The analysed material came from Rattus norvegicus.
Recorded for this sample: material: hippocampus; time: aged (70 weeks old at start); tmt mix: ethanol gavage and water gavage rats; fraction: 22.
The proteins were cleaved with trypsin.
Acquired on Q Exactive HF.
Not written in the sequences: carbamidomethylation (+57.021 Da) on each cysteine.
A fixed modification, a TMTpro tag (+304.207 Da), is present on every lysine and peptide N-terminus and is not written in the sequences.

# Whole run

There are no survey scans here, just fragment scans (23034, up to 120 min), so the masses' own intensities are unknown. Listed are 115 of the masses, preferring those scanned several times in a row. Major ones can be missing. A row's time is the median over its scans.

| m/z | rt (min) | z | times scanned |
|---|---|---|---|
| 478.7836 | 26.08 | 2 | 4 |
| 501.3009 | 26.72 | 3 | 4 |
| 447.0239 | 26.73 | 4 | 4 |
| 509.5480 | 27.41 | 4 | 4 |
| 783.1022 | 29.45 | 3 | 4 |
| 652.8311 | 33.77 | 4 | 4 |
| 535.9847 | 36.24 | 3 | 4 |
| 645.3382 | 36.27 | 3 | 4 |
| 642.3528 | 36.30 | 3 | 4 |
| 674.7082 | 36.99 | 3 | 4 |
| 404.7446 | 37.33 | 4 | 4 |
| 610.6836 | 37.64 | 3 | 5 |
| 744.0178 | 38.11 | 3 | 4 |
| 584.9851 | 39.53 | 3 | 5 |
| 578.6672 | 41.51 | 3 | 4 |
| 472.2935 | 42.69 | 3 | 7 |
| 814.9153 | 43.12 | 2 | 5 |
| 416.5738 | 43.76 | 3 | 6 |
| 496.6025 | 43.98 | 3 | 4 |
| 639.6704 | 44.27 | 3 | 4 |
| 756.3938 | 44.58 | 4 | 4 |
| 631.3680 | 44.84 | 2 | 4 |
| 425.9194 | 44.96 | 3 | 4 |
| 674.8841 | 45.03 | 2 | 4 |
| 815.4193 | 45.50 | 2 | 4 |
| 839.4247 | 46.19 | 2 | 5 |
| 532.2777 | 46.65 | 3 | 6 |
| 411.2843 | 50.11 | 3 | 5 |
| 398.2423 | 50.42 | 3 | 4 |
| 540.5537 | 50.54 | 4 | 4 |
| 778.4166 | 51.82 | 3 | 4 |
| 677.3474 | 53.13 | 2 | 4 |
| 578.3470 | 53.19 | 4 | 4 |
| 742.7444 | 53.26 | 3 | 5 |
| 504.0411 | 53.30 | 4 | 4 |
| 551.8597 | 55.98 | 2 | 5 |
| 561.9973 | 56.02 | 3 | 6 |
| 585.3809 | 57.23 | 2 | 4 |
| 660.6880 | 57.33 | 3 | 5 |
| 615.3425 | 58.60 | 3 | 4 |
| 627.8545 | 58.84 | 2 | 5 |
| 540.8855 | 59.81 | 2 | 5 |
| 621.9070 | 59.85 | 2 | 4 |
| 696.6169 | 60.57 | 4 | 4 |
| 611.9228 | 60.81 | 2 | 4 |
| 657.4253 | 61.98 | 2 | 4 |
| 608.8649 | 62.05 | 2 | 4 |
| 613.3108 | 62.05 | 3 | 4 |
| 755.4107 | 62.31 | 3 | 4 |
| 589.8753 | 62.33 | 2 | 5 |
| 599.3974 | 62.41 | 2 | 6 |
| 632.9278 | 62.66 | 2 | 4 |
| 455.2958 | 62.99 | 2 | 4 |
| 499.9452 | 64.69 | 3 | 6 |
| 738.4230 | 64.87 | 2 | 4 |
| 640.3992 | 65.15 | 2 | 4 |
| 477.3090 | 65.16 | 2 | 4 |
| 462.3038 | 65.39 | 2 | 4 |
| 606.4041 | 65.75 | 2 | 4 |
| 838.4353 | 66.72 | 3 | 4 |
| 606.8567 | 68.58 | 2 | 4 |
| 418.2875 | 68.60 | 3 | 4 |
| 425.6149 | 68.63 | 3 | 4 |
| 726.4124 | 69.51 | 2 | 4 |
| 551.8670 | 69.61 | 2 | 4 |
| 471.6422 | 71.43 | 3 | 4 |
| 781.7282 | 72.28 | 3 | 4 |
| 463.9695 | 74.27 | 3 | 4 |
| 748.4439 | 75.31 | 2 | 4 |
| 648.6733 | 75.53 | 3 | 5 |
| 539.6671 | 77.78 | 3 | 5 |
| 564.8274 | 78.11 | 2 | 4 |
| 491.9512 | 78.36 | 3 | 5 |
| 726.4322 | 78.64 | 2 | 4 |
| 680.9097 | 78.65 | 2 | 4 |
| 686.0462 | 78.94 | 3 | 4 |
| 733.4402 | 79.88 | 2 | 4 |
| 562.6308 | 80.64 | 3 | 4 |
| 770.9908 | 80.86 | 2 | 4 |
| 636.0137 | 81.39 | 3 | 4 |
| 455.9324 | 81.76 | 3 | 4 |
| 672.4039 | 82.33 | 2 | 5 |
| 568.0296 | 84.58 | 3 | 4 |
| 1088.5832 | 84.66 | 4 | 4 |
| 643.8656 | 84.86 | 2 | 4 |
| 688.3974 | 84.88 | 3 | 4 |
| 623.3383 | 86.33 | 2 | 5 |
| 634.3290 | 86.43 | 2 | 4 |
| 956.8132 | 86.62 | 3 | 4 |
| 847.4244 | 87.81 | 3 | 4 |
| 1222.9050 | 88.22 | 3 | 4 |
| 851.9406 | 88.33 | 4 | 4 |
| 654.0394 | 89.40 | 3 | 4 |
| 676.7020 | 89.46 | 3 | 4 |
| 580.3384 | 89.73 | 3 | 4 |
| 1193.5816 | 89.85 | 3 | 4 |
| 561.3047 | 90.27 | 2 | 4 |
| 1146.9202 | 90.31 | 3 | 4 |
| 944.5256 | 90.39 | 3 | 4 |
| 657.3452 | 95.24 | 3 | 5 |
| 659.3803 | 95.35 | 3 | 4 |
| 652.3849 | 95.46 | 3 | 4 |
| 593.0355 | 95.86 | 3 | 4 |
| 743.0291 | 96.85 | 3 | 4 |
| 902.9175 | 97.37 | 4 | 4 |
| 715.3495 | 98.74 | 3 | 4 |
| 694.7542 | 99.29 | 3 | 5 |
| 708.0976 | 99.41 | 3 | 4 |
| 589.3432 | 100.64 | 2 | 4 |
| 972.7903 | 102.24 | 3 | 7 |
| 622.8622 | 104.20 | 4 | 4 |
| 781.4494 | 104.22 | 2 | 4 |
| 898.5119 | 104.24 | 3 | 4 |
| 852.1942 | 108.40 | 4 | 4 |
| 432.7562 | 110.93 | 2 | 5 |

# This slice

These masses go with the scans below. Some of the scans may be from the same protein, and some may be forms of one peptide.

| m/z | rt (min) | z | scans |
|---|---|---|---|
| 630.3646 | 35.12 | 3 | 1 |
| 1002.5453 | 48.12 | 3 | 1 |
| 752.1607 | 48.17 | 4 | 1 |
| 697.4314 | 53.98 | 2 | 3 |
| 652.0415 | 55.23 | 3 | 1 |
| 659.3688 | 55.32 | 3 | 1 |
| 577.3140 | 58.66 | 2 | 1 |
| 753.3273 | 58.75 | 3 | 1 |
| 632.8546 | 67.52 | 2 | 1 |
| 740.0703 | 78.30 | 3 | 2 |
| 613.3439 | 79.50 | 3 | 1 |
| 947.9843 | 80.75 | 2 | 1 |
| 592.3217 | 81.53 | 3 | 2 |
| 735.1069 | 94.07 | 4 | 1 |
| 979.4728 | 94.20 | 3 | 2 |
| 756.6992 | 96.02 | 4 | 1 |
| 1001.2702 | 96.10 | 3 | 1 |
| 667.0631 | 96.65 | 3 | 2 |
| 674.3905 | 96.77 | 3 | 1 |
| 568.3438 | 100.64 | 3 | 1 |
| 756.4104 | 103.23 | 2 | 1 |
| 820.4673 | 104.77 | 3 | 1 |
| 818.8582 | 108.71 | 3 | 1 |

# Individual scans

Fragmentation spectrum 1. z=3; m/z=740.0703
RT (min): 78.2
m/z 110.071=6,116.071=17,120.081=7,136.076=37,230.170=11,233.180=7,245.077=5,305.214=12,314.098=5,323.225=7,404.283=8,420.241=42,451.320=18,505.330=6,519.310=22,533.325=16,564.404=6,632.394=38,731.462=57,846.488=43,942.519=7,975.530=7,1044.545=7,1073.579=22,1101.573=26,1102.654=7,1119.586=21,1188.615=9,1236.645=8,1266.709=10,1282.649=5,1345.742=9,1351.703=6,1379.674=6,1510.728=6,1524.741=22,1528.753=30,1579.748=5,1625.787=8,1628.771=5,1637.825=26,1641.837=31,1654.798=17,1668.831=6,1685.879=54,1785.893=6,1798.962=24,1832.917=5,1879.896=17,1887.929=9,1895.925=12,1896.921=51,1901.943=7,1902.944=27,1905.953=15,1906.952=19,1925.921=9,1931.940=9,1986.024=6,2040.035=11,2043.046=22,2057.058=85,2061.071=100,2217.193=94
Peak assignments:
  451.320 y_1 +K
  564.404 y_2 +I
  1345.742 y_8
  1685.879 y_11 +PNE
  1798.962 y_12 +I
  420.241 b_1 +D
  533.325 b_2 +I
  1379.674 b_9
  1654.798 b_11 +FQ
  505.330 a_2
  120.081 imm. F
  305.214 whole tag
Proposed sequence: DIPNENELQFQIK and a sodium ion in place of a proton (+21.982 Da), position not fixed by the fragments, probability 90%
From: AP-2 complex subunit beta (Ap2b1, P62944)

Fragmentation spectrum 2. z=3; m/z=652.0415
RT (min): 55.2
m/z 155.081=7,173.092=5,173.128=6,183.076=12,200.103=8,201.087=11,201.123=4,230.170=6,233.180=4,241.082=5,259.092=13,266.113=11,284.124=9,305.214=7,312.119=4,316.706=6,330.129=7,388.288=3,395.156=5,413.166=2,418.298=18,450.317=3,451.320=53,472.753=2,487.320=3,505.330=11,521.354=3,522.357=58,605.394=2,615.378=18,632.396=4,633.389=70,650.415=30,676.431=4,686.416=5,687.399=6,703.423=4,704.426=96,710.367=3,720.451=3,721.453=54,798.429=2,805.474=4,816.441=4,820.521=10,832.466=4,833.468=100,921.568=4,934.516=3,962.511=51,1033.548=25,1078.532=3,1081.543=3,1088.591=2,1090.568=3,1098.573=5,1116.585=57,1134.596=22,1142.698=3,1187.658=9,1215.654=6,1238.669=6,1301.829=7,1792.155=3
Peak assignments:
  451.320 y_1 +K
  522.357 y_2 +A
  650.415 y_3 +Q
  721.453 y_4 +A
  820.521 y_5 +V
  921.568 y_6 +T
  418.298 b_1 +L
  505.330 b_2 +S
  633.389 b_3 +Q
  704.426 b_4 +A
  833.468 b_5 +E
  962.511 b_6 +E
  1033.548 b_7 +A
  1134.596 b_8 +T
  487.320 b_2-18
  615.378 b_3-18
  686.416 b_4-18
  687.399 b_4-17
  816.441 b_5-17
  1116.585 b_8-18
  1215.654 b_9-18
  605.394 a_3
  676.431 a_4
  805.474 a_5
  934.516 a_6
  155.081 int(AT-18)
  173.092 int(AT)
  173.128 int(TV-28)
  183.076 int(AE-18)
  200.103 int(QA)
  201.087 int(AE)
  201.123 int(TV)
  241.082 int(EE-18)
  259.092 int(EE)
  312.119 int(AEE-18)
  330.129 int(AEE)
  305.214 whole tag
Proposed sequence: LSQAEEATVAQAK, probability 99%
From: A-kinase anchor protein 5 (Akap5, P24587)

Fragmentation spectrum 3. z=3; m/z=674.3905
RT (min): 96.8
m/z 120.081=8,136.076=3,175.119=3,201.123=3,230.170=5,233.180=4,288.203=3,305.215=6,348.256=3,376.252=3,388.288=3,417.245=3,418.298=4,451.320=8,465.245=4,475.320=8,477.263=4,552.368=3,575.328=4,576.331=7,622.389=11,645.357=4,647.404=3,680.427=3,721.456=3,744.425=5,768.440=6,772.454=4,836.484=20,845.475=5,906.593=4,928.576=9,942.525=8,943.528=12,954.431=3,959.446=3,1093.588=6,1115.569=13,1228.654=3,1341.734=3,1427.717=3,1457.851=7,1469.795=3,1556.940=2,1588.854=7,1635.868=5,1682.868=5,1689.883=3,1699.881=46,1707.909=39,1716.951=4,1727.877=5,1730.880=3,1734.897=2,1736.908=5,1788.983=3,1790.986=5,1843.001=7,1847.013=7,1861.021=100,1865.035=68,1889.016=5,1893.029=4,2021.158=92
Peak assignments:
  451.320 y_1 +K
  552.368 y_2 +T
  680.427 y_3 +Q
  906.593 y_5 +LI
  1457.851 y_10
  465.245 b_1 +C
  1115.569 b_7
  1228.654 b_8 +L
  1341.734 b_9 +I
  1469.795 b_10 +Q
  2021.158 precursor
  305.215 whole tag
Proposed sequence: CVSTLLDLIQTK and a sodium ion in place of a proton (+21.982 Da), position not fixed by the fragments, probability 40%
From: AP-2 complex subunit beta (Ap2b1, P62944) (or a close relative), if the peptide is right

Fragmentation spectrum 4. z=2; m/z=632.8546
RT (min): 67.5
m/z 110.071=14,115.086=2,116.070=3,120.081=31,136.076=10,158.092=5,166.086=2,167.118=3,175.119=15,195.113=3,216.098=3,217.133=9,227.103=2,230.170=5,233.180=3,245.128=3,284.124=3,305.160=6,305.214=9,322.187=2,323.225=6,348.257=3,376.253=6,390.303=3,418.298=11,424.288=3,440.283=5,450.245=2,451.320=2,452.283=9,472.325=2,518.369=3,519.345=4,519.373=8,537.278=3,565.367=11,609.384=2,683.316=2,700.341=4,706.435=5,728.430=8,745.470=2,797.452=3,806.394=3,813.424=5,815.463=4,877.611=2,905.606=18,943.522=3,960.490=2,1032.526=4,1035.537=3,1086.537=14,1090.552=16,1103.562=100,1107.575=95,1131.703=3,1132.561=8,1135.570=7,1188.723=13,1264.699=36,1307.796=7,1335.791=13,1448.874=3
Peak assignments:
  175.119 y_1 +R
  322.187 y_2 +F
  450.245 y_3 +Q
  537.278 y_4 +S
  700.341 y_5 +Y
  813.424 y_6 +L
  452.283 b_1 +F
  565.367 b_2 +L
  728.430 b_3 +Y
  815.463 b_4 +S
  943.522 b_5 +Q
  158.092 y_1-17
  305.160 y_2-17
  683.316 y_5-17
  797.452 b_4-18
  424.288 a_1
  1264.699 precursor
  120.081 imm. F
  136.076 imm. Y
  305.214 whole tag
Proposed sequence: FLYSQFR, probability 99%
From: Phospholipid-transporting ATPase (Atp8a1, A6JDA0)

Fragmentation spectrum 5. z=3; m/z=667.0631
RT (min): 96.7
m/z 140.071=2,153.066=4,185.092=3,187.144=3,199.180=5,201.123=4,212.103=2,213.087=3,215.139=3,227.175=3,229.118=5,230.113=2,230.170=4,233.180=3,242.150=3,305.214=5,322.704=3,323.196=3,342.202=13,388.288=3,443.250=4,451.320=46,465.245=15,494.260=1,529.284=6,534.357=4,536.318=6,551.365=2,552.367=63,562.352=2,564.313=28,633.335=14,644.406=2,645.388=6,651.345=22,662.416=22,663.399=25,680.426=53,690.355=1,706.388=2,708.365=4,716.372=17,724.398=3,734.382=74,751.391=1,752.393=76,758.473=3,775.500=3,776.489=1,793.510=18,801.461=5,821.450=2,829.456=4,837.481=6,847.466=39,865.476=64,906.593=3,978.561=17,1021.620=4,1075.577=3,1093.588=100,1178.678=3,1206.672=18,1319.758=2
Peak assignments:
  451.320 y_1 +K
  552.367 y_2 +T
  680.426 y_3 +Q
  793.510 y_4 +I
  906.593 y_5 +L
  1021.620 y_6 +D
  465.245 b_1 +C
  564.313 b_2 +V
  651.345 b_3 +S
  752.393 b_4 +T
  865.476 b_5 +L
  978.561 b_6 +L
  1093.588 b_7 +D
  1206.672 b_8 +L
  1319.758 b_9 +I
  534.357 y_2-18
  662.416 y_3-18
  663.399 y_3-17
  775.500 y_4-18
  776.489 y_4-17
  633.335 b_3-18
  734.382 b_4-18
  847.466 b_5-18
  1075.577 b_7-18
  536.318 a_2
  724.398 a_4
  837.481 a_5
  1178.678 a_8
  187.144 int(TL-28)
  199.180 int(LL-28)
  201.123 int(LD-28)
  212.103 int(QT-18)
  215.139 int(TL)
  227.175 int(LL)
  229.118 int(LD)
  230.113 int(QT)
  242.150 int(IQ)
  342.202 int(LLD)
  443.250 int(TLLD)
  305.214 whole tag
Proposed sequence: CVSTLLDLIQTK, probability 99%
From: AP-2 complex subunit beta (Ap2b1, P62944) (or a close relative)

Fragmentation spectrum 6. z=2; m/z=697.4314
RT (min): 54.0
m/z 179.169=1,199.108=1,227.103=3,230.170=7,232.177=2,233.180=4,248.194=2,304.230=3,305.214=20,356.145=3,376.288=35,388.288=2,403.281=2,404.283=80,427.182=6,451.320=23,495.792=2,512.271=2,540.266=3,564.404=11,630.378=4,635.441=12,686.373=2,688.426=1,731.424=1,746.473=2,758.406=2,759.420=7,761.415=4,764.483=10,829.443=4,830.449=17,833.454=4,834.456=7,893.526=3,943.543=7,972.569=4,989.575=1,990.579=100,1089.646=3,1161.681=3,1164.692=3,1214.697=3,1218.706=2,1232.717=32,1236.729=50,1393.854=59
Peak assignments:
  451.320 y_1 +K
  564.404 y_2 +L
  635.441 y_3 +A
  764.483 y_4 +E
  893.526 y_5 +E
  990.579 y_6 +P
  495.792 y_6^2
  404.283 b_1 +V
  630.378 b_3 +PE
  759.420 b_4 +E
  943.543 b_6 +AL
  746.473 y_4-18
  972.569 y_6-18
  376.288 a_1
  731.424 a_4
  688.426 precursor-18^2
  1393.854 precursor
  199.108 int(PE-28)
  227.103 int(PE)
  356.145 int(PEE)
  427.182 int(PEEA)
  540.266 int(PEEAL)
  305.214 whole tag
Proposed sequence: VPEEALK, probability 99%
From: Centrosomal protein 170 (Cep170, A0A0G2K315)

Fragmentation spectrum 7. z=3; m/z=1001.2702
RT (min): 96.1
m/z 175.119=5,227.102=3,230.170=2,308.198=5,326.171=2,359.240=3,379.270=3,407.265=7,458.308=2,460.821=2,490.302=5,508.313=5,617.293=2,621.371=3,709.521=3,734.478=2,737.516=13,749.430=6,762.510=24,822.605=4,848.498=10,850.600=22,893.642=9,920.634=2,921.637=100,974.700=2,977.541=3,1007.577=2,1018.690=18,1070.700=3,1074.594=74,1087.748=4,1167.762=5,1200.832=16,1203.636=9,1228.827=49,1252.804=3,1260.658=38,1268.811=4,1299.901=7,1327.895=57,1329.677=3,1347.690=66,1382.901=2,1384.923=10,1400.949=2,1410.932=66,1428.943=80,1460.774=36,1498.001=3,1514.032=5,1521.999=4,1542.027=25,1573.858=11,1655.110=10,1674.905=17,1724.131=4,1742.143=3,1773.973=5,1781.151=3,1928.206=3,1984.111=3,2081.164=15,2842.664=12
Peak assignments:
  175.119 y_1 +R
  359.240 y_3 +AL
  458.308 y_4 +V
  621.371 y_5 +Y
  749.430 y_6 +Q
  848.498 y_7 +V
  977.541 y_8 +E
  1074.594 y_9 +P
  1203.636 y_10 +E
  1260.658 y_11 +G
  1347.690 y_12 +S
  1460.774 y_13 +L
  1573.858 y_14 +L
  1674.905 y_15 +T
  1773.973 y_16 +V
  1984.111 y_18 +PL
  2081.164 y_19 +P
  737.516 b_1 +K
  850.600 b_2 +L
  921.637 b_3 +A
  1018.690 b_4 +P
  1228.827 b_6 +PL
  1327.895 b_7 +V
  1428.943 b_8 +T
  1542.027 b_9 +L
  1655.110 b_10 +L
  1742.143 b_11 +S
  1928.206 b_13 +GE
  1329.677 y_12-18
  1410.932 b_8-18
  762.510 b_9-18^2
  1724.131 b_11-18
  1781.151 b_12-18
  709.521 a_1
  822.605 a_2
  893.642 a_3
  1200.832 a_6
  1299.901 a_7
  1400.949 a_8
  1514.032 a_9
  227.102 int(EP)
  308.198 int(PPL)
  326.171 int(PEV)
  407.265 int(PPLV)
  508.313 int(PPLVT)
  617.293 int(PEVQY)
Proposed sequence: KLAPPLVTLLSGEPEVQYVALR, probability 99%
From: AP-2 complex subunit beta (Ap2b1, P62944)

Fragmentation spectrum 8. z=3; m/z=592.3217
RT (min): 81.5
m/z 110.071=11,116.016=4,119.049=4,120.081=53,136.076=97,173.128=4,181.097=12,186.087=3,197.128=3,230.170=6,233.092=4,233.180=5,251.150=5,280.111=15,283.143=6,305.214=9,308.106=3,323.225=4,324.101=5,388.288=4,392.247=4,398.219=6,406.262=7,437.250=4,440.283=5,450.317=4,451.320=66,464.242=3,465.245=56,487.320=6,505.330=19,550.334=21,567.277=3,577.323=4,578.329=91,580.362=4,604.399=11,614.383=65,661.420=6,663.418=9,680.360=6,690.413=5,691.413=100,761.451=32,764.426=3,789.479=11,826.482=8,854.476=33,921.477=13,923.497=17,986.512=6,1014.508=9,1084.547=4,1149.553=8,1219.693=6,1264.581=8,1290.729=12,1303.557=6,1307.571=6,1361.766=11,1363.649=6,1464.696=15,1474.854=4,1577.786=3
Peak assignments:
  451.320 y_1 +K
  614.383 y_2 +Y
  761.451 y_3 +F
  921.477 y_4 +C
  1084.547 y_5 +Y
  465.245 b_1 +C
  578.329 b_2 +I
  691.413 b_3 +L
  854.476 b_4 +Y
  1014.508 b_5 +C
  437.250 a_1
  550.334 a_2
  663.418 a_3
  826.482 a_4
  986.512 a_5
  280.111 int(CF-28)
  308.106 int(CF)
  324.101 int(YC)
  120.081 imm. F
  136.076 imm. Y
  305.214 whole tag
Proposed sequence: CILYCFYK, probability 99%
From: Phospholipid-transporting ATPase (Atp8a1, A6JDA0)

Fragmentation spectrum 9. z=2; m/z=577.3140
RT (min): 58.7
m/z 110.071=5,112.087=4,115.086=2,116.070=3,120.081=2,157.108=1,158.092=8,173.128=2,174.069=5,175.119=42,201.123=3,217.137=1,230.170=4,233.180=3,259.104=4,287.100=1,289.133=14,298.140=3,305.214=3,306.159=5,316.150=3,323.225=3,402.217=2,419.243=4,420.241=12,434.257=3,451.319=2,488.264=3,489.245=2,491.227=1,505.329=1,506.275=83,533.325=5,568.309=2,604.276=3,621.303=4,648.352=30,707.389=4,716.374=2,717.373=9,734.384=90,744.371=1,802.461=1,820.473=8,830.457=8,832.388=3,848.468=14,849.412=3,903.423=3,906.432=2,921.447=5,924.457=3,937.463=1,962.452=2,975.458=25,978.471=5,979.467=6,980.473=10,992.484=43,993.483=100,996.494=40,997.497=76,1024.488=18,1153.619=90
Peak assignments:
  175.119 y_1 +R
  306.159 y_2 +M
  419.243 y_3 +L
  506.275 y_4 +S
  621.303 y_5 +D
  734.384 y_6 +I
  420.241 b_1 +D
  533.325 b_2 +I
  648.352 b_3 +D
  848.468 b_5 +SL
  157.108 y_1-18
  158.092 y_1-17
  289.133 y_2-17
  402.217 y_3-17
  488.264 y_4-18
  489.245 y_4-17
  604.276 y_5-17
  716.374 y_6-18
  717.373 b_4-18
  830.457 b_5-18
  505.329 a_2
  820.473 a_5
  568.309 precursor-18^2
  1153.619 precursor
  173.128 int(SL-28)
  201.123 int(SL)
  298.140 int(IDS-18)
  316.150 int(IDS)
  112.087 imm. R-17
  305.214 whole tag
Proposed sequence: DIDSLMR, probability 99%
From: Phospholipid-transporting ATPase (Atp8a1, A6JDA0)

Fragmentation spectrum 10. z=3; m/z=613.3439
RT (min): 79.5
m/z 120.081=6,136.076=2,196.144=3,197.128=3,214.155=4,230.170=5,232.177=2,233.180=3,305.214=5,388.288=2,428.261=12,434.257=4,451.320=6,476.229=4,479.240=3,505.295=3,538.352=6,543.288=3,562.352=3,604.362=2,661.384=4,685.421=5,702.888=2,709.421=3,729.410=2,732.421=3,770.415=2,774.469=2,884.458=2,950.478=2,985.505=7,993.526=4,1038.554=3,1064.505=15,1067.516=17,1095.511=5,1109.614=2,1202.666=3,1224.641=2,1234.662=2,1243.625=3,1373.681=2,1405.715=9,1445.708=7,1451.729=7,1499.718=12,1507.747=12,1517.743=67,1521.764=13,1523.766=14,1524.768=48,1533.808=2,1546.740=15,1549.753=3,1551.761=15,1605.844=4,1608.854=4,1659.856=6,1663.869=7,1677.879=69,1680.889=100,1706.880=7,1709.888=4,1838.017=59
Peak assignments:
  451.320 y_1 +K
  729.410 y_3 +DY
  993.526 y_5 +LE[Cation:Na]
  1234.662 y_7 +QL
  702.888 y_9^2 +AV
  434.257 b_1 +E
  505.295 b_2 +A
  604.362 b_3 +V
  732.421 b_4 +Q
  1109.614 b_7 +LLE[Cation:Na]
  1224.641 b_8 +D
  1838.017 precursor
  136.076 imm. Y
  305.214 whole tag
Proposed sequence: EAVQLLEDYK with a sodium ion in place of a proton (+21.982 Da) (unlocalised), probability 40%
From: Sideroflexin-5 (Sfxn5, Q8CFD0), if the peptide is right

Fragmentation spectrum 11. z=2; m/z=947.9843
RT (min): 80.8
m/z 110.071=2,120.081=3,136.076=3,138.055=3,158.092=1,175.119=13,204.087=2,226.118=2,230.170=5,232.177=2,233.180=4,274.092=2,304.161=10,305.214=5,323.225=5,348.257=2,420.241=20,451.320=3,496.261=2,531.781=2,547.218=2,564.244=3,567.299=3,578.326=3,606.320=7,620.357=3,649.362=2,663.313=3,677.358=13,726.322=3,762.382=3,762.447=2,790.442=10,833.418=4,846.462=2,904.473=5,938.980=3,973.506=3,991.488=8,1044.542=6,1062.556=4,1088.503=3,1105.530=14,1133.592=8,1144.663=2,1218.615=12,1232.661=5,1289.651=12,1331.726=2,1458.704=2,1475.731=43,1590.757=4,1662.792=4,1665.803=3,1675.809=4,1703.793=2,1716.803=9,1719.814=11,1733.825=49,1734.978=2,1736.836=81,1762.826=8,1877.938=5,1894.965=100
Peak assignments:
  175.119 y_1 +R
  304.161 y_2 +E
  564.244 y_4 +ME
  663.313 y_5 +V
  762.382 y_6 +V
  833.418 y_7 +A
  991.488 y_9 +SA
  1105.530 y_10 +N
  1218.615 y_11 +L
  1289.651 y_12 +A
  1475.731 y_13 +W
  420.241 b_1 +D
  606.320 b_2 +W
  677.358 b_3 +A
  790.442 b_4 +L
  1062.556 b_7 +NSA
  1133.592 b_8 +A
  1232.661 b_9 +V
  1331.726 b_10 +V
  158.092 y_1-17
  547.218 y_4-17
  1088.503 y_10-17
  1458.704 y_13-17
  973.506 b_6-18
  1044.542 b_7-18
  578.326 a_2
  649.362 a_3
  762.447 a_4
  938.980 precursor-18^2
  1894.965 precursor
  305.214 whole tag
Proposed sequence: DWALNSAAVVMEER, probability 99%
From: Centrosomal protein 170 (Cep170, A0A0G2K315)

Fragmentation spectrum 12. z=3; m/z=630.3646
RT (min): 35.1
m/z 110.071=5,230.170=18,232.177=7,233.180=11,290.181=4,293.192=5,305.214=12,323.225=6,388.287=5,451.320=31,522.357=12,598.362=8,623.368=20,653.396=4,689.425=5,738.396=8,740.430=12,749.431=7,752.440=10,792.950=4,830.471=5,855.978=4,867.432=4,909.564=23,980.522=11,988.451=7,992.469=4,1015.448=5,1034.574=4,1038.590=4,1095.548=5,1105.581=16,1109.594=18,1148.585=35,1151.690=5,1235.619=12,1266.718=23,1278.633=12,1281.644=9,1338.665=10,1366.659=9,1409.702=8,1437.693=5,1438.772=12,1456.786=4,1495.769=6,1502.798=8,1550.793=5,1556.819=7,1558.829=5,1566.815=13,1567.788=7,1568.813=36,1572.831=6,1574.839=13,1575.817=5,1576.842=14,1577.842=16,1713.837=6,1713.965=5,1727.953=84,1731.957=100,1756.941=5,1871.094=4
Peak assignments:
  451.320 y_1 +K
  623.368 y_3 +GD
  738.396 y_4 +D
  867.432 y_5 +E
  980.522 y_6 +I
  1095.548 y_7 +D
  909.564 b_3 +GKD
  1151.690 b_5 +IE
  1266.718 b_6 +D
  1438.772 b_8 +GD
  305.214 whole tag
Proposed sequence: GKDIEDGDK, probability 99%
From: Cullin-4B (Cul4b, A6JMK5)
Probable co-eluting peptide: LRDTENDSMAK, charge 3, m/z 630.01; its peaks: y_2 522.357, y_3 653.396, b_3 689.425, y_4 740.430, b_7 1148.585, b_8 1235.619, b_9 1366.659, b_10 1437.693

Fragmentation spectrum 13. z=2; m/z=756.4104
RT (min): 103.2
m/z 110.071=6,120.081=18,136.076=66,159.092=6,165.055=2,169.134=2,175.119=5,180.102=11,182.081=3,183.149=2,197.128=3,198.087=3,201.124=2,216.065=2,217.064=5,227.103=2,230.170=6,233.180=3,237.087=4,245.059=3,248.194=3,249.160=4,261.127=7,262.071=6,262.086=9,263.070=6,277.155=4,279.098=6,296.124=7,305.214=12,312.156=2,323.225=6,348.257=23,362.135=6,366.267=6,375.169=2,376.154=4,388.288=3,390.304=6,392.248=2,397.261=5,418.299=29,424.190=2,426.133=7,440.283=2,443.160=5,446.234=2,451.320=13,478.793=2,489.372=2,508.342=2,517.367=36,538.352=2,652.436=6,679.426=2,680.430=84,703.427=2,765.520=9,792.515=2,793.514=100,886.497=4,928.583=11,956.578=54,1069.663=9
Peak assignments:
  182.081 y_1 +Y
  296.124 y_2 +N
  443.160 y_3 +M[Oxidation]
  418.299 b_1 +L
  517.367 b_2 +V
  680.430 b_3 +Y
  793.514 b_4 +L
  956.578 b_5 +Y
  1069.663 b_6 +L
  279.098 y_2-17
  426.133 y_3-17
  390.304 a_1
  489.372 a_2
  652.436 a_3
  765.520 a_4
  928.583 a_5
  249.160 int(YL-28)
  261.127 int(LM[Oxidation])
  262.086 int(M[Oxidation]N)
  277.155 int(YL)
  375.169 int(LM[Oxidation]N)
  424.190 int(YLM[Oxidation])
  136.076 imm. Y
  305.214 whole tag
Proposed sequence: LVYLYLM[Oxidation]NY, probability 99%
From: AP-2 complex subunit beta (Ap2b1, P62944) (or a close relative)

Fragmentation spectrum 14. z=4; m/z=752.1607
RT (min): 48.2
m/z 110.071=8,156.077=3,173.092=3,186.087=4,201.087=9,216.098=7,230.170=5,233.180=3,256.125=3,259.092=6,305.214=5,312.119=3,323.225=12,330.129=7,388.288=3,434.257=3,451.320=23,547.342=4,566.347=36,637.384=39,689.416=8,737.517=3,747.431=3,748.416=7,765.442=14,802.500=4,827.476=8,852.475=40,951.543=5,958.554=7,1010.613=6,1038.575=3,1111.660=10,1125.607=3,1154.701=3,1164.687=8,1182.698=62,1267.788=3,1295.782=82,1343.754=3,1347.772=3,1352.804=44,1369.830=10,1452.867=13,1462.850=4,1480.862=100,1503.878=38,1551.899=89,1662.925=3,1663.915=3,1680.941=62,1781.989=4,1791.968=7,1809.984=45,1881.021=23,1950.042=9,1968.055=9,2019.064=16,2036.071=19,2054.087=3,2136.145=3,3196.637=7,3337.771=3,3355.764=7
Peak assignments:
  451.320 y_1 +K
  566.347 y_2 +D
  637.384 y_3 +A
  765.442 y_4 +Q
  852.475 y_5 +S
  951.543 y_6 +V
  1038.575 y_7 +S
  1125.607 y_8 +S
  737.517 b_1 +K
  1010.613 b_4 +SGE
  1111.660 b_5 +T
  1182.698 b_6 +A
  1295.782 b_7 +L
  1352.804 b_8 +G
  1480.862 b_9 +Q
  1551.899 b_10 +A
  1680.941 b_11 +E
  1809.984 b_12 +E
  1881.021 b_13 +A
  1968.055 b_14 +S
  747.431 y_4-18
  748.416 y_4-17
  1164.687 b_6-18
  1462.850 b_9-18
  1662.925 b_11-18
  1663.915 b_11-17
  1791.968 b_12-18
  1950.042 b_14-18
  2136.145 b_16-18
  1154.701 a_6
  1267.788 a_7
  1452.867 a_9
  1781.989 a_12
  173.092 int(TA)
  186.087 int(GQ)
  201.087 int(AE)
  216.098 int(SQ)
  259.092 int(EE)
  312.119 int(AEE-18)
  330.129 int(AEE)
  305.214 whole tag
Proposed sequence: KSGETALGQAEEASSVSQADK, probability 99%
From: A-kinase anchor protein 5 (Akap5, P24587)

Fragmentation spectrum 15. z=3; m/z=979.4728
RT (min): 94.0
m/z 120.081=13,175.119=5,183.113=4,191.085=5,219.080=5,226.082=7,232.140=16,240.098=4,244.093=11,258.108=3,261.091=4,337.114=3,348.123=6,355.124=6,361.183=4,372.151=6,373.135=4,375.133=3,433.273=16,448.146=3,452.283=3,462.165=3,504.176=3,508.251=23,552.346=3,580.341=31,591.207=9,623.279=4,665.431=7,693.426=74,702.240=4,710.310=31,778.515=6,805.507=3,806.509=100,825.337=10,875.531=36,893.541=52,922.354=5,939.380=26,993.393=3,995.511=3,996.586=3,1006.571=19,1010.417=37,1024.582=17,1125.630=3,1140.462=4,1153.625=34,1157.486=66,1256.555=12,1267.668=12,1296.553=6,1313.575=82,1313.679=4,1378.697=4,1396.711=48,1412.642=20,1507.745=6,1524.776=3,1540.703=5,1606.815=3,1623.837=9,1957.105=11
Peak assignments:
  175.119 y_1 +R
  232.140 y_2 +G
  361.183 y_3 +E
  508.251 y_4 +F
  623.279 y_5 +D
  710.310 y_6 +S
  825.337 y_7 +D
  939.380 y_8 +N
  1010.417 y_9 +A
  1157.486 y_10 +F
  1256.555 y_11 +V
  1313.575 y_12 +G
  1412.642 y_13 +V
  1540.703 y_14 +Q
  433.273 b_1 +Q
  580.341 b_2 +F
  693.426 b_3 +L
  806.509 b_4 +I
  893.541 b_5 +S
  1024.582 b_6 +M
  1153.625 b_7 +E
  1267.668 b_8 +N
  1396.711 b_9 +E
  1524.776 b_10 +Q
  1623.837 b_11 +V
  922.354 y_8-17
  993.393 y_9-17
  1140.462 y_10-17
  1296.553 y_12-17
  875.531 b_5-18
  1006.571 b_6-18
  1378.697 b_9-18
  1507.745 b_10-17
  1606.815 b_11-17
  552.346 a_2
  665.431 a_3
  778.515 a_4
  996.586 a_6
  1125.630 a_7
  191.085 int(SM-28)
  219.080 int(SM)
  226.082 int(EN-18)
  240.098 int(EQ-18)
  244.093 int(EN)
  258.108 int(EQ)
  261.091 int(ME)
  348.123 int(SME)
  355.124 int(ENE-18)
  372.151 int(NEQ)
  373.135 int(ENE)
  375.133 int(MEN)
  462.165 int(SMEN)
  504.176 int(MENE)
  120.081 imm. F
Proposed sequence: QFLISMENEQVGVFANDSDFEGR, probability 99%
From: A-kinase anchor protein 5 (Akap5, P24587)

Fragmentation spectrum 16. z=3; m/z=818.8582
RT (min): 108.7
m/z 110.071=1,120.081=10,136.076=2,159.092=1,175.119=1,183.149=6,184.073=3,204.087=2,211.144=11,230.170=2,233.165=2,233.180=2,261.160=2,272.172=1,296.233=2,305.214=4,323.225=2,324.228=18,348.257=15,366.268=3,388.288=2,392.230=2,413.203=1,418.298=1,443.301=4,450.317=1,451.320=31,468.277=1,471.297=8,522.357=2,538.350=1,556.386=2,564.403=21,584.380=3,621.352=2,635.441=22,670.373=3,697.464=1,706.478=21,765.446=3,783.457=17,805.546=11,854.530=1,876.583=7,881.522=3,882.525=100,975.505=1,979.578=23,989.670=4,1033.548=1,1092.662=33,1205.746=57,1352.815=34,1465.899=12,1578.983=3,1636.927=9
Peak assignments:
  451.320 y_1 +K
  564.403 y_2 +I
  635.441 y_3 +A
  706.478 y_4 +A
  805.546 y_5 +V
  876.583 y_6 +A
  989.670 y_7 +L
  468.277 b_1 +Y
  670.373 b_3 +TT
  783.457 b_4 +L
  882.525 b_5 +V
  979.578 b_6 +P
  1092.662 b_7 +L
  1205.746 b_8 +L
  1352.815 b_9 +F
  1465.899 b_10 +I
  1578.983 b_11 +L
  765.446 b_4-18
  854.530 a_5
  183.149 int(PL-28)
  211.144 int(PL)
  233.165 int(LF-28)
  261.160 int(LF)
  324.228 int(PLL)
  471.297 int(PLLF)
  584.380 int(PLLFI)
  697.464 int(PLLFIL)
  120.081 imm. F
  136.076 imm. Y
  305.214 whole tag
Proposed sequence: YTTLVPLLFILAVAAIK, probability 99%
From: Phospholipid-transporting ATPase (Atp8a1, A6JDA0)

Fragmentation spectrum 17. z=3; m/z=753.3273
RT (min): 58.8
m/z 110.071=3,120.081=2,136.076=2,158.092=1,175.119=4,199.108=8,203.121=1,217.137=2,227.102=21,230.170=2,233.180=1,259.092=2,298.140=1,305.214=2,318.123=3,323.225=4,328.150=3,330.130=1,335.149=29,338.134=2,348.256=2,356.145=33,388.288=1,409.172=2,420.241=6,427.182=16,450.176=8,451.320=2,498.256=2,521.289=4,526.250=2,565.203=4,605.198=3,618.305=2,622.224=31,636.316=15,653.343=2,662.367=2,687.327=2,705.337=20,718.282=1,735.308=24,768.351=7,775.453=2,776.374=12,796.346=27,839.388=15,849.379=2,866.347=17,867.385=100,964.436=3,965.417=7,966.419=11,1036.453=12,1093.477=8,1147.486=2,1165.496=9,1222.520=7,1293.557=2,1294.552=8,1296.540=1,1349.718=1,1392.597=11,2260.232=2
Peak assignments:
  175.119 y_1 +R
  335.149 y_2 +C
  450.176 y_3 +D
  565.203 y_4 +D
  622.224 y_5 +G
  735.308 y_6 +I
  866.347 y_7 +M
  965.417 y_8 +V
  1036.453 y_9 +A
  1165.496 y_10 +E
  420.241 b_1 +D
  521.289 b_2 +T
  636.316 b_3 +D
  796.346 b_4 +C
  867.385 b_5 +A
  964.436 b_6 +P
  1093.477 b_7 +E
  1222.520 b_8 +E
  1293.557 b_9 +A
  158.092 y_1-17
  318.123 y_2-17
  605.198 y_5-17
  718.282 y_6-17
  1147.486 y_10-18
  618.305 b_3-18
  849.379 b_5-18
  768.351 a_4
  839.388 a_5
  199.108 int(PE-28)
  227.102 int(PE)
  259.092 int(EE)
  298.140 int(APE)
  330.130 int(EEA)
  338.134 int(PEE-18)
  356.145 int(PEE)
  427.182 int(APEE)
  526.250 int(PEEAV)
  305.214 whole tag
Proposed sequence: DTDCAPEEAVMIGDDCR, probability 99%
From: Haloacid dehalogenase-like hydrolase domain-containing protein 2 (Hdhd2, Q6AYR6)

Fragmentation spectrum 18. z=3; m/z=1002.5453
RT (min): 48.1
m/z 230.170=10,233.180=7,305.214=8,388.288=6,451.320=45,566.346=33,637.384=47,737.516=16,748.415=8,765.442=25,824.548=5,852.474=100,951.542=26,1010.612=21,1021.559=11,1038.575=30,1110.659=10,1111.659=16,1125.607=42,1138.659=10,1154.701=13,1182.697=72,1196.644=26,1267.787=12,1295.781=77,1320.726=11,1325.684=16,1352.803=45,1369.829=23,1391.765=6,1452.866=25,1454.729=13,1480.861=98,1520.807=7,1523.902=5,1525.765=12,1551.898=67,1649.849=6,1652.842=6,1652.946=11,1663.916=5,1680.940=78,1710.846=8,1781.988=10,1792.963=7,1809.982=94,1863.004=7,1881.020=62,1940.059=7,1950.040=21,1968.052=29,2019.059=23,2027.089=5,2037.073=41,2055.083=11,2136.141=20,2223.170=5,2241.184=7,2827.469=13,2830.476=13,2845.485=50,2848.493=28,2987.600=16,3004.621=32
The same neutral mass as scan 14, in a different charge state and at about the same time. Recurring here: that scan's y_1, y_2, y_3, y_4, y_5, y_6, y_7 and y_8.
Peak assignments:
  451.320 y_1 +K
  566.346 y_2 +D
  637.384 y_3 +A
  765.442 y_4 +Q
  852.474 y_5 +S
  951.542 y_6 +V
  1038.575 y_7 +S
  1125.607 y_8 +S
  1196.644 y_9 +A
  1325.684 y_10 +E
  1454.729 y_11 +E
  1525.765 y_12 +A
  1710.846 y_14 +GQ
  737.516 b_1 +K
  824.548 b_2 +S
  1010.612 b_4 +GE
  1111.659 b_5 +T
  1182.697 b_6 +A
  1295.781 b_7 +L
  1352.803 b_8 +G
  1480.861 b_9 +Q
  1551.898 b_10 +A
  1680.940 b_11 +E
  1809.982 b_12 +E
  1881.020 b_13 +A
  1968.052 b_14 +S
  2055.083 b_15 +S
  2241.184 b_17 +VS
  748.415 y_4-17
  1663.916 b_11-17
  1792.963 b_12-17
  1863.004 b_13-18
  1950.040 b_14-18
  2037.073 b_15-18
  2136.141 b_16-18
  2223.170 b_17-18
  1154.701 a_6
  1267.787 a_7
  1452.866 a_9
  1523.902 a_10
  1652.946 a_11
  1781.988 a_12
  1940.059 a_14
  2027.089 a_15
  305.214 whole tag
Proposed sequence: KSGETALGQAEEASSVSQADK, probability 99%
From: A-kinase anchor protein 5 (Akap5, P24587)

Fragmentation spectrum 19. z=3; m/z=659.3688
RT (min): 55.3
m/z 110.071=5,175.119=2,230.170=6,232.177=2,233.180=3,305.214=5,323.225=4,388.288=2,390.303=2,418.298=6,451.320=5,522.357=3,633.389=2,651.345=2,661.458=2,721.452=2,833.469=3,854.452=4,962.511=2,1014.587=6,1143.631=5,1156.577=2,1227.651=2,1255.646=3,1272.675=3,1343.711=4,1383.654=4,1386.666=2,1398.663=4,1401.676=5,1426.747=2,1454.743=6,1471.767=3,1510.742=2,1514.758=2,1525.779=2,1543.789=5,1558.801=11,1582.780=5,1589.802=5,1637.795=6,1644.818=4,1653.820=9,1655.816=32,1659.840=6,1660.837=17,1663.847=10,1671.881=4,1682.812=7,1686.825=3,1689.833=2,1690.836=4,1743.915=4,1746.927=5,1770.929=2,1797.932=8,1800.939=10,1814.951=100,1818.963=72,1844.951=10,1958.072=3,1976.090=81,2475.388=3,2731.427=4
Peak assignments: no ion series assigned
Proposed sequence: unassigned

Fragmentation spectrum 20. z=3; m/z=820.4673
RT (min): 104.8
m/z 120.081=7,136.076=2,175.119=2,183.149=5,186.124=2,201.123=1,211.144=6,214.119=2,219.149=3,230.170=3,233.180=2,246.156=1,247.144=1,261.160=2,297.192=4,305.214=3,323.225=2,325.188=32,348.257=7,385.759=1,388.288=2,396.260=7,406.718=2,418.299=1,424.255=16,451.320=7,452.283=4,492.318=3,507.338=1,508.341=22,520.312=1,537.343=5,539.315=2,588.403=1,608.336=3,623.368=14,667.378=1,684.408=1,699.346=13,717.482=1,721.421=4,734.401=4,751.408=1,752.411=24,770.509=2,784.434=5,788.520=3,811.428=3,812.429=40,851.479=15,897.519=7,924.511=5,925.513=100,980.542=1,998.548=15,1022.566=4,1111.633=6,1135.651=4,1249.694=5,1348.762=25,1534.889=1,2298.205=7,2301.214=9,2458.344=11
Peak assignments:
  451.320 y_1 +K
  508.341 y_2 +G
  623.368 y_3 +D
  752.411 y_4 +E
  851.479 y_5 +V
  998.548 y_6 +F
  1111.633 y_7 +L
  1534.889 y_11
  452.283 b_1 +F
  539.315 b_2 +S
  699.346 b_3 +C
  812.429 b_4 +L
  925.513 b_5 +I
  1022.566 b_6 +P
  1135.651 b_7 +L
  1249.694 b_8 +N
  1348.762 b_9 +V
  734.401 y_4-18
  980.542 y_6-18
  784.434 a_4
  897.519 a_5
  183.149 int(IP-28)
  186.124 int(NV-28)
  211.144 int(IP)
  214.119 int(NV)
  219.149 int(FV-28)
  247.144 int(FV)
  261.160 int(LF)
  325.188 int(PLN)
  424.255 int(PLNV)
  537.343 int(PLNVL)
  684.408 int(PLNVLF)
  120.081 imm. F
  305.214 whole tag
Proposed sequence: FSCLIPLNVLFVEDGK, probability 99%
From: AP-2 complex subunit beta (Ap2b1, P62944)

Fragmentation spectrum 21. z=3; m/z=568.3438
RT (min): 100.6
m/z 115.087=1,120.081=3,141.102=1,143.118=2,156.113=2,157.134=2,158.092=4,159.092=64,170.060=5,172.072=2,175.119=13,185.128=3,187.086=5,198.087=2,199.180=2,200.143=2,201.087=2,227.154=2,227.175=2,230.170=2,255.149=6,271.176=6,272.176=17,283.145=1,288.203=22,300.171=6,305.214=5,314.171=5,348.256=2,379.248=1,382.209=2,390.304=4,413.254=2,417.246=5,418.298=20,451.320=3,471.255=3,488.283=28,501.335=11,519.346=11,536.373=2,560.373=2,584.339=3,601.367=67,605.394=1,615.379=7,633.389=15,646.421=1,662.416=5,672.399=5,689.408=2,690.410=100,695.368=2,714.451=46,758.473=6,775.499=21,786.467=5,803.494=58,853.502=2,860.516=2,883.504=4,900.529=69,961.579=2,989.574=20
Peak assignments:
  175.119 y_1 +R
  288.203 y_2 +L
  417.246 y_3 +E
  488.283 y_4 +A
  601.367 y_5 +L
  714.451 y_6 +I
  900.529 y_7 +W
  418.298 b_1 +L
  519.346 b_2 +T
  633.389 b_3 +N
  690.410 b_4 +G
  803.494 b_5 +I
  989.574 b_6 +W
  158.092 y_1-17
  271.176 y_2-17
  471.255 y_4-17
  584.339 y_5-17
  883.504 y_7-17
  501.335 b_2-18
  615.379 b_3-18
  672.399 b_4-18
  786.467 b_5-17
  390.304 a_1
  605.394 a_3
  662.416 a_4
  775.499 a_5
  961.579 a_6
  157.134 int(LA-28)
  172.072 int(NG)
  185.128 int(LA)
  199.180 int(IL-28)
  201.087 int(AE)
  227.175 int(IL)
  272.176 int(IW-28)
  300.171 int(IW)
  314.171 int(LAE)
  413.254 int(IWI)
  159.092 imm. W
  305.214 whole tag
Proposed sequence: LTNGIWILAELR, probability 99%
From: AP-2 complex subunit beta (Ap2b1, P62944)

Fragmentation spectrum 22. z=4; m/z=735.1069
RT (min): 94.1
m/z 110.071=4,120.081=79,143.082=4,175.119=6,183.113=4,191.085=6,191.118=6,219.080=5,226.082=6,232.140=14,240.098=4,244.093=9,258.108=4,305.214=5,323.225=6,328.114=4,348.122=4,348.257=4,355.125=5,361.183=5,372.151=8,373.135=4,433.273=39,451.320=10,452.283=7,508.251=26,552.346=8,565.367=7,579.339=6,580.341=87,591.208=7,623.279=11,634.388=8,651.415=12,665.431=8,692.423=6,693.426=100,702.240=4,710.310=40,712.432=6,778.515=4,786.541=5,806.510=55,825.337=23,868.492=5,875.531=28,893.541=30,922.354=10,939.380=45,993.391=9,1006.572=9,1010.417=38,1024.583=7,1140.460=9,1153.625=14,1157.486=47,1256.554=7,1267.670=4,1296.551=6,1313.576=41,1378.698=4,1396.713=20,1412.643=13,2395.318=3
Peak assignments:
  175.119 y_1 +R
  232.140 y_2 +G
  361.183 y_3 +E
  508.251 y_4 +F
  623.279 y_5 +D
  710.310 y_6 +S
  825.337 y_7 +D
  939.380 y_8 +N
  1010.417 y_9 +A
  1157.486 y_10 +F
  1256.554 y_11 +V
  1313.576 y_12 +G
  1412.643 y_13 +V
  433.273 b_1 +Q
  580.341 b_2 +F
  693.426 b_3 +L
  806.510 b_4 +I
  893.541 b_5 +S
  1024.583 b_6 +M
  1153.625 b_7 +E
  1267.670 b_8 +N
  1396.713 b_9 +E
  922.354 y_8-17
  993.391 y_9-17
  1140.460 y_10-17
  1296.551 y_12-17
  875.531 b_5-18
  1006.572 b_6-18
  1378.698 b_9-18
  552.346 a_2
  665.431 a_3
  778.515 a_4
  191.085 int(SM-28)
  219.080 int(SM)
  226.082 int(EN-18)
  240.098 int(EQ-18)
  244.093 int(EN)
  258.108 int(EQ)
  348.122 int(SME)
  355.125 int(ENE-18)
  372.151 int(NEQ)
  373.135 int(ENE)
  120.081 imm. F
  305.214 whole tag
Proposed sequence: QFLISMENEQVGVFANDSDFEGR isolated at M+1, probability 99%
From: A-kinase anchor protein 5 (Akap5, P24587)

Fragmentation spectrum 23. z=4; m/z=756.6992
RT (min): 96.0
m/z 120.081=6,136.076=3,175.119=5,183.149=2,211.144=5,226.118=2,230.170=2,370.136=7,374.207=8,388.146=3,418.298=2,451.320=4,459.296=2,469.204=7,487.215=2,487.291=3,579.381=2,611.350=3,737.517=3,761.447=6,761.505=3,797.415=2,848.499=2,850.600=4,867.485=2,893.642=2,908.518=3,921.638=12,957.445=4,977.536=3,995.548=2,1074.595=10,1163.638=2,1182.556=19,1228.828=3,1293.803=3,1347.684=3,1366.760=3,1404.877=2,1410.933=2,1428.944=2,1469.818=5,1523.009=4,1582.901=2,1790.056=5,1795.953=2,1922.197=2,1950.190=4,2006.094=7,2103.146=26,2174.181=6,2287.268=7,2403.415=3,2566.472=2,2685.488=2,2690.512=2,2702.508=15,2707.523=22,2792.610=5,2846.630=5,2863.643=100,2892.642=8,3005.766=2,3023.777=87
Against scan 7, this peptide measures about 21.98 Da heavier. Shared peaks include scan 7's b_2, b_3, b_6, b_8, y_1, y_7, y_8 and y_9. Moved by the same mass: that scan's b_13 to 1950.190, y_16 to 1795.953, y_18 to 2006.094, y_19 to 2103.146.
Peak assignments:
  175.119 y_1 +R
  848.499 y_7
  977.536 y_8 +E
  1074.595 y_9 +P
  1795.953 y_16
  2006.094 y_18 +PL
  2103.146 y_19 +P
  2174.181 y_20 +A
  2287.268 y_21 +L
  737.517 b_1 +K
  850.600 b_2 +L
  921.638 b_3 +A
  1228.828 b_6 +PPL
  1428.944 b_8 +VT
  1950.190 b_13
  2403.415 b_17
  2566.472 b_18 +Y
  1410.933 b_8-18
  893.642 a_3
  1922.197 a_13
  3023.777 precursor
  136.076 imm. Y
Proposed sequence: KLAPPLVTLLSGEPEVQYVALR + a sodium ion in place of a proton (+21.982 Da) (site open), probability 90%
From: AP-2 complex subunit beta (Ap2b1, P62944)

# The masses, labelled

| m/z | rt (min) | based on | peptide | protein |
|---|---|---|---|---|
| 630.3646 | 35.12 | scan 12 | GKDIEDGDK | Cul4b |
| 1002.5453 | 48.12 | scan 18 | KSGETALGQAEEASSVSQADK | Akap5 |
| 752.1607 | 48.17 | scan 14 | KSGETALGQAEEASSVSQADK | Akap5 |
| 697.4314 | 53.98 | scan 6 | VPEEALK | Cep170 |
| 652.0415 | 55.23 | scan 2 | LSQAEEATVAQAK | Akap5 |
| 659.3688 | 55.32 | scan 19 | unassigned | - |
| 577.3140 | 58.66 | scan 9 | DIDSLMR | Atp8a1 |
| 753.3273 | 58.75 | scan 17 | DTDCAPEEAVMIGDDCR | Hdhd2 |
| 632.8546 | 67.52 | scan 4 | FLYSQFR | Atp8a1 |
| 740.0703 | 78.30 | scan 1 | DIPNENELQFQIK, carrying a sodium ion in place of a proton (+21.982 Da) at an undetermined site | Ap2b1 |
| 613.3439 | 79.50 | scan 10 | EAVQLLEDYK with a sodium ion in place of a proton (+21.982 Da); the site is not settled (only a guess) | Sfxn5, if the peptide is right |
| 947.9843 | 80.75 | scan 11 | DWALNSAAVVMEER | Cep170 |
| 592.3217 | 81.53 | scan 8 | CILYCFYK | Atp8a1 |
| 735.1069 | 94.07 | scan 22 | QFLISMENEQVGVFANDSDFEGR isolated at M+1 | Akap5 |
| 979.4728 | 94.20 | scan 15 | QFLISMENEQVGVFANDSDFEGR | Akap5 |
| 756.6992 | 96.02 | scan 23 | KLAPPLVTLLSGEPEVQYVALR with a sodium ion in place of a proton (+21.982 Da) (unlocalised) | Ap2b1 |
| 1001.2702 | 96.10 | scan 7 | KLAPPLVTLLSGEPEVQYVALR | Ap2b1 |
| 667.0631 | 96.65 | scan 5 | CVSTLLDLIQTK | Ap2b1 (or a close relative) |
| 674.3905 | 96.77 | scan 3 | CVSTLLDLIQTK, carrying a sodium ion in place of a proton (+21.982 Da) at an undetermined site (only a guess) | Ap2b1 (or a close relative), if the peptide is right |
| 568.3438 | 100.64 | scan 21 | LTNGIWILAELR | Ap2b1 |
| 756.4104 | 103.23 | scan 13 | LVYLYLM[Oxidation]NY | Ap2b1 (or a close relative) |
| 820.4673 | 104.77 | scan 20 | FSCLIPLNVLFVEDGK | Ap2b1 |
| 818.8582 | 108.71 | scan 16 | YTTLVPLLFILAVAAIK | Atp8a1 |

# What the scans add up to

- Scans 1, 5, 7, 13, 20, 21 and 23: 6 peptides of AP-2 complex subunit beta (Ap2b1, P62944). These scans cover residues 68-76, 283-304, 391-402, 816-831, 843-855 and 893-904 of its 937 residues. 2 of the peptides could also come from a close relative. Scan 3 may belong here too.
- Scans 2, 14, 15, 18 and 22: 3 peptides of A-kinase anchor protein 5 (Akap5, P24587). These scans cover residues 299-319, 350-362 and 648-670 of its 714 residues.
- Scans 4, 8, 9 and 16: 4 peptides of Phospholipid-transporting ATPase (Atp8a1, A6JDA0). These scans cover residues 68-74, 99-115, 208-214 and 782-789 of its 1088 residues.
- Scans 6 and 11: 2 peptides of Centrosomal protein 170 (Cep170, A0A0G2K315). These scans cover residues 105-111 and 606-619 of its 1650 residues.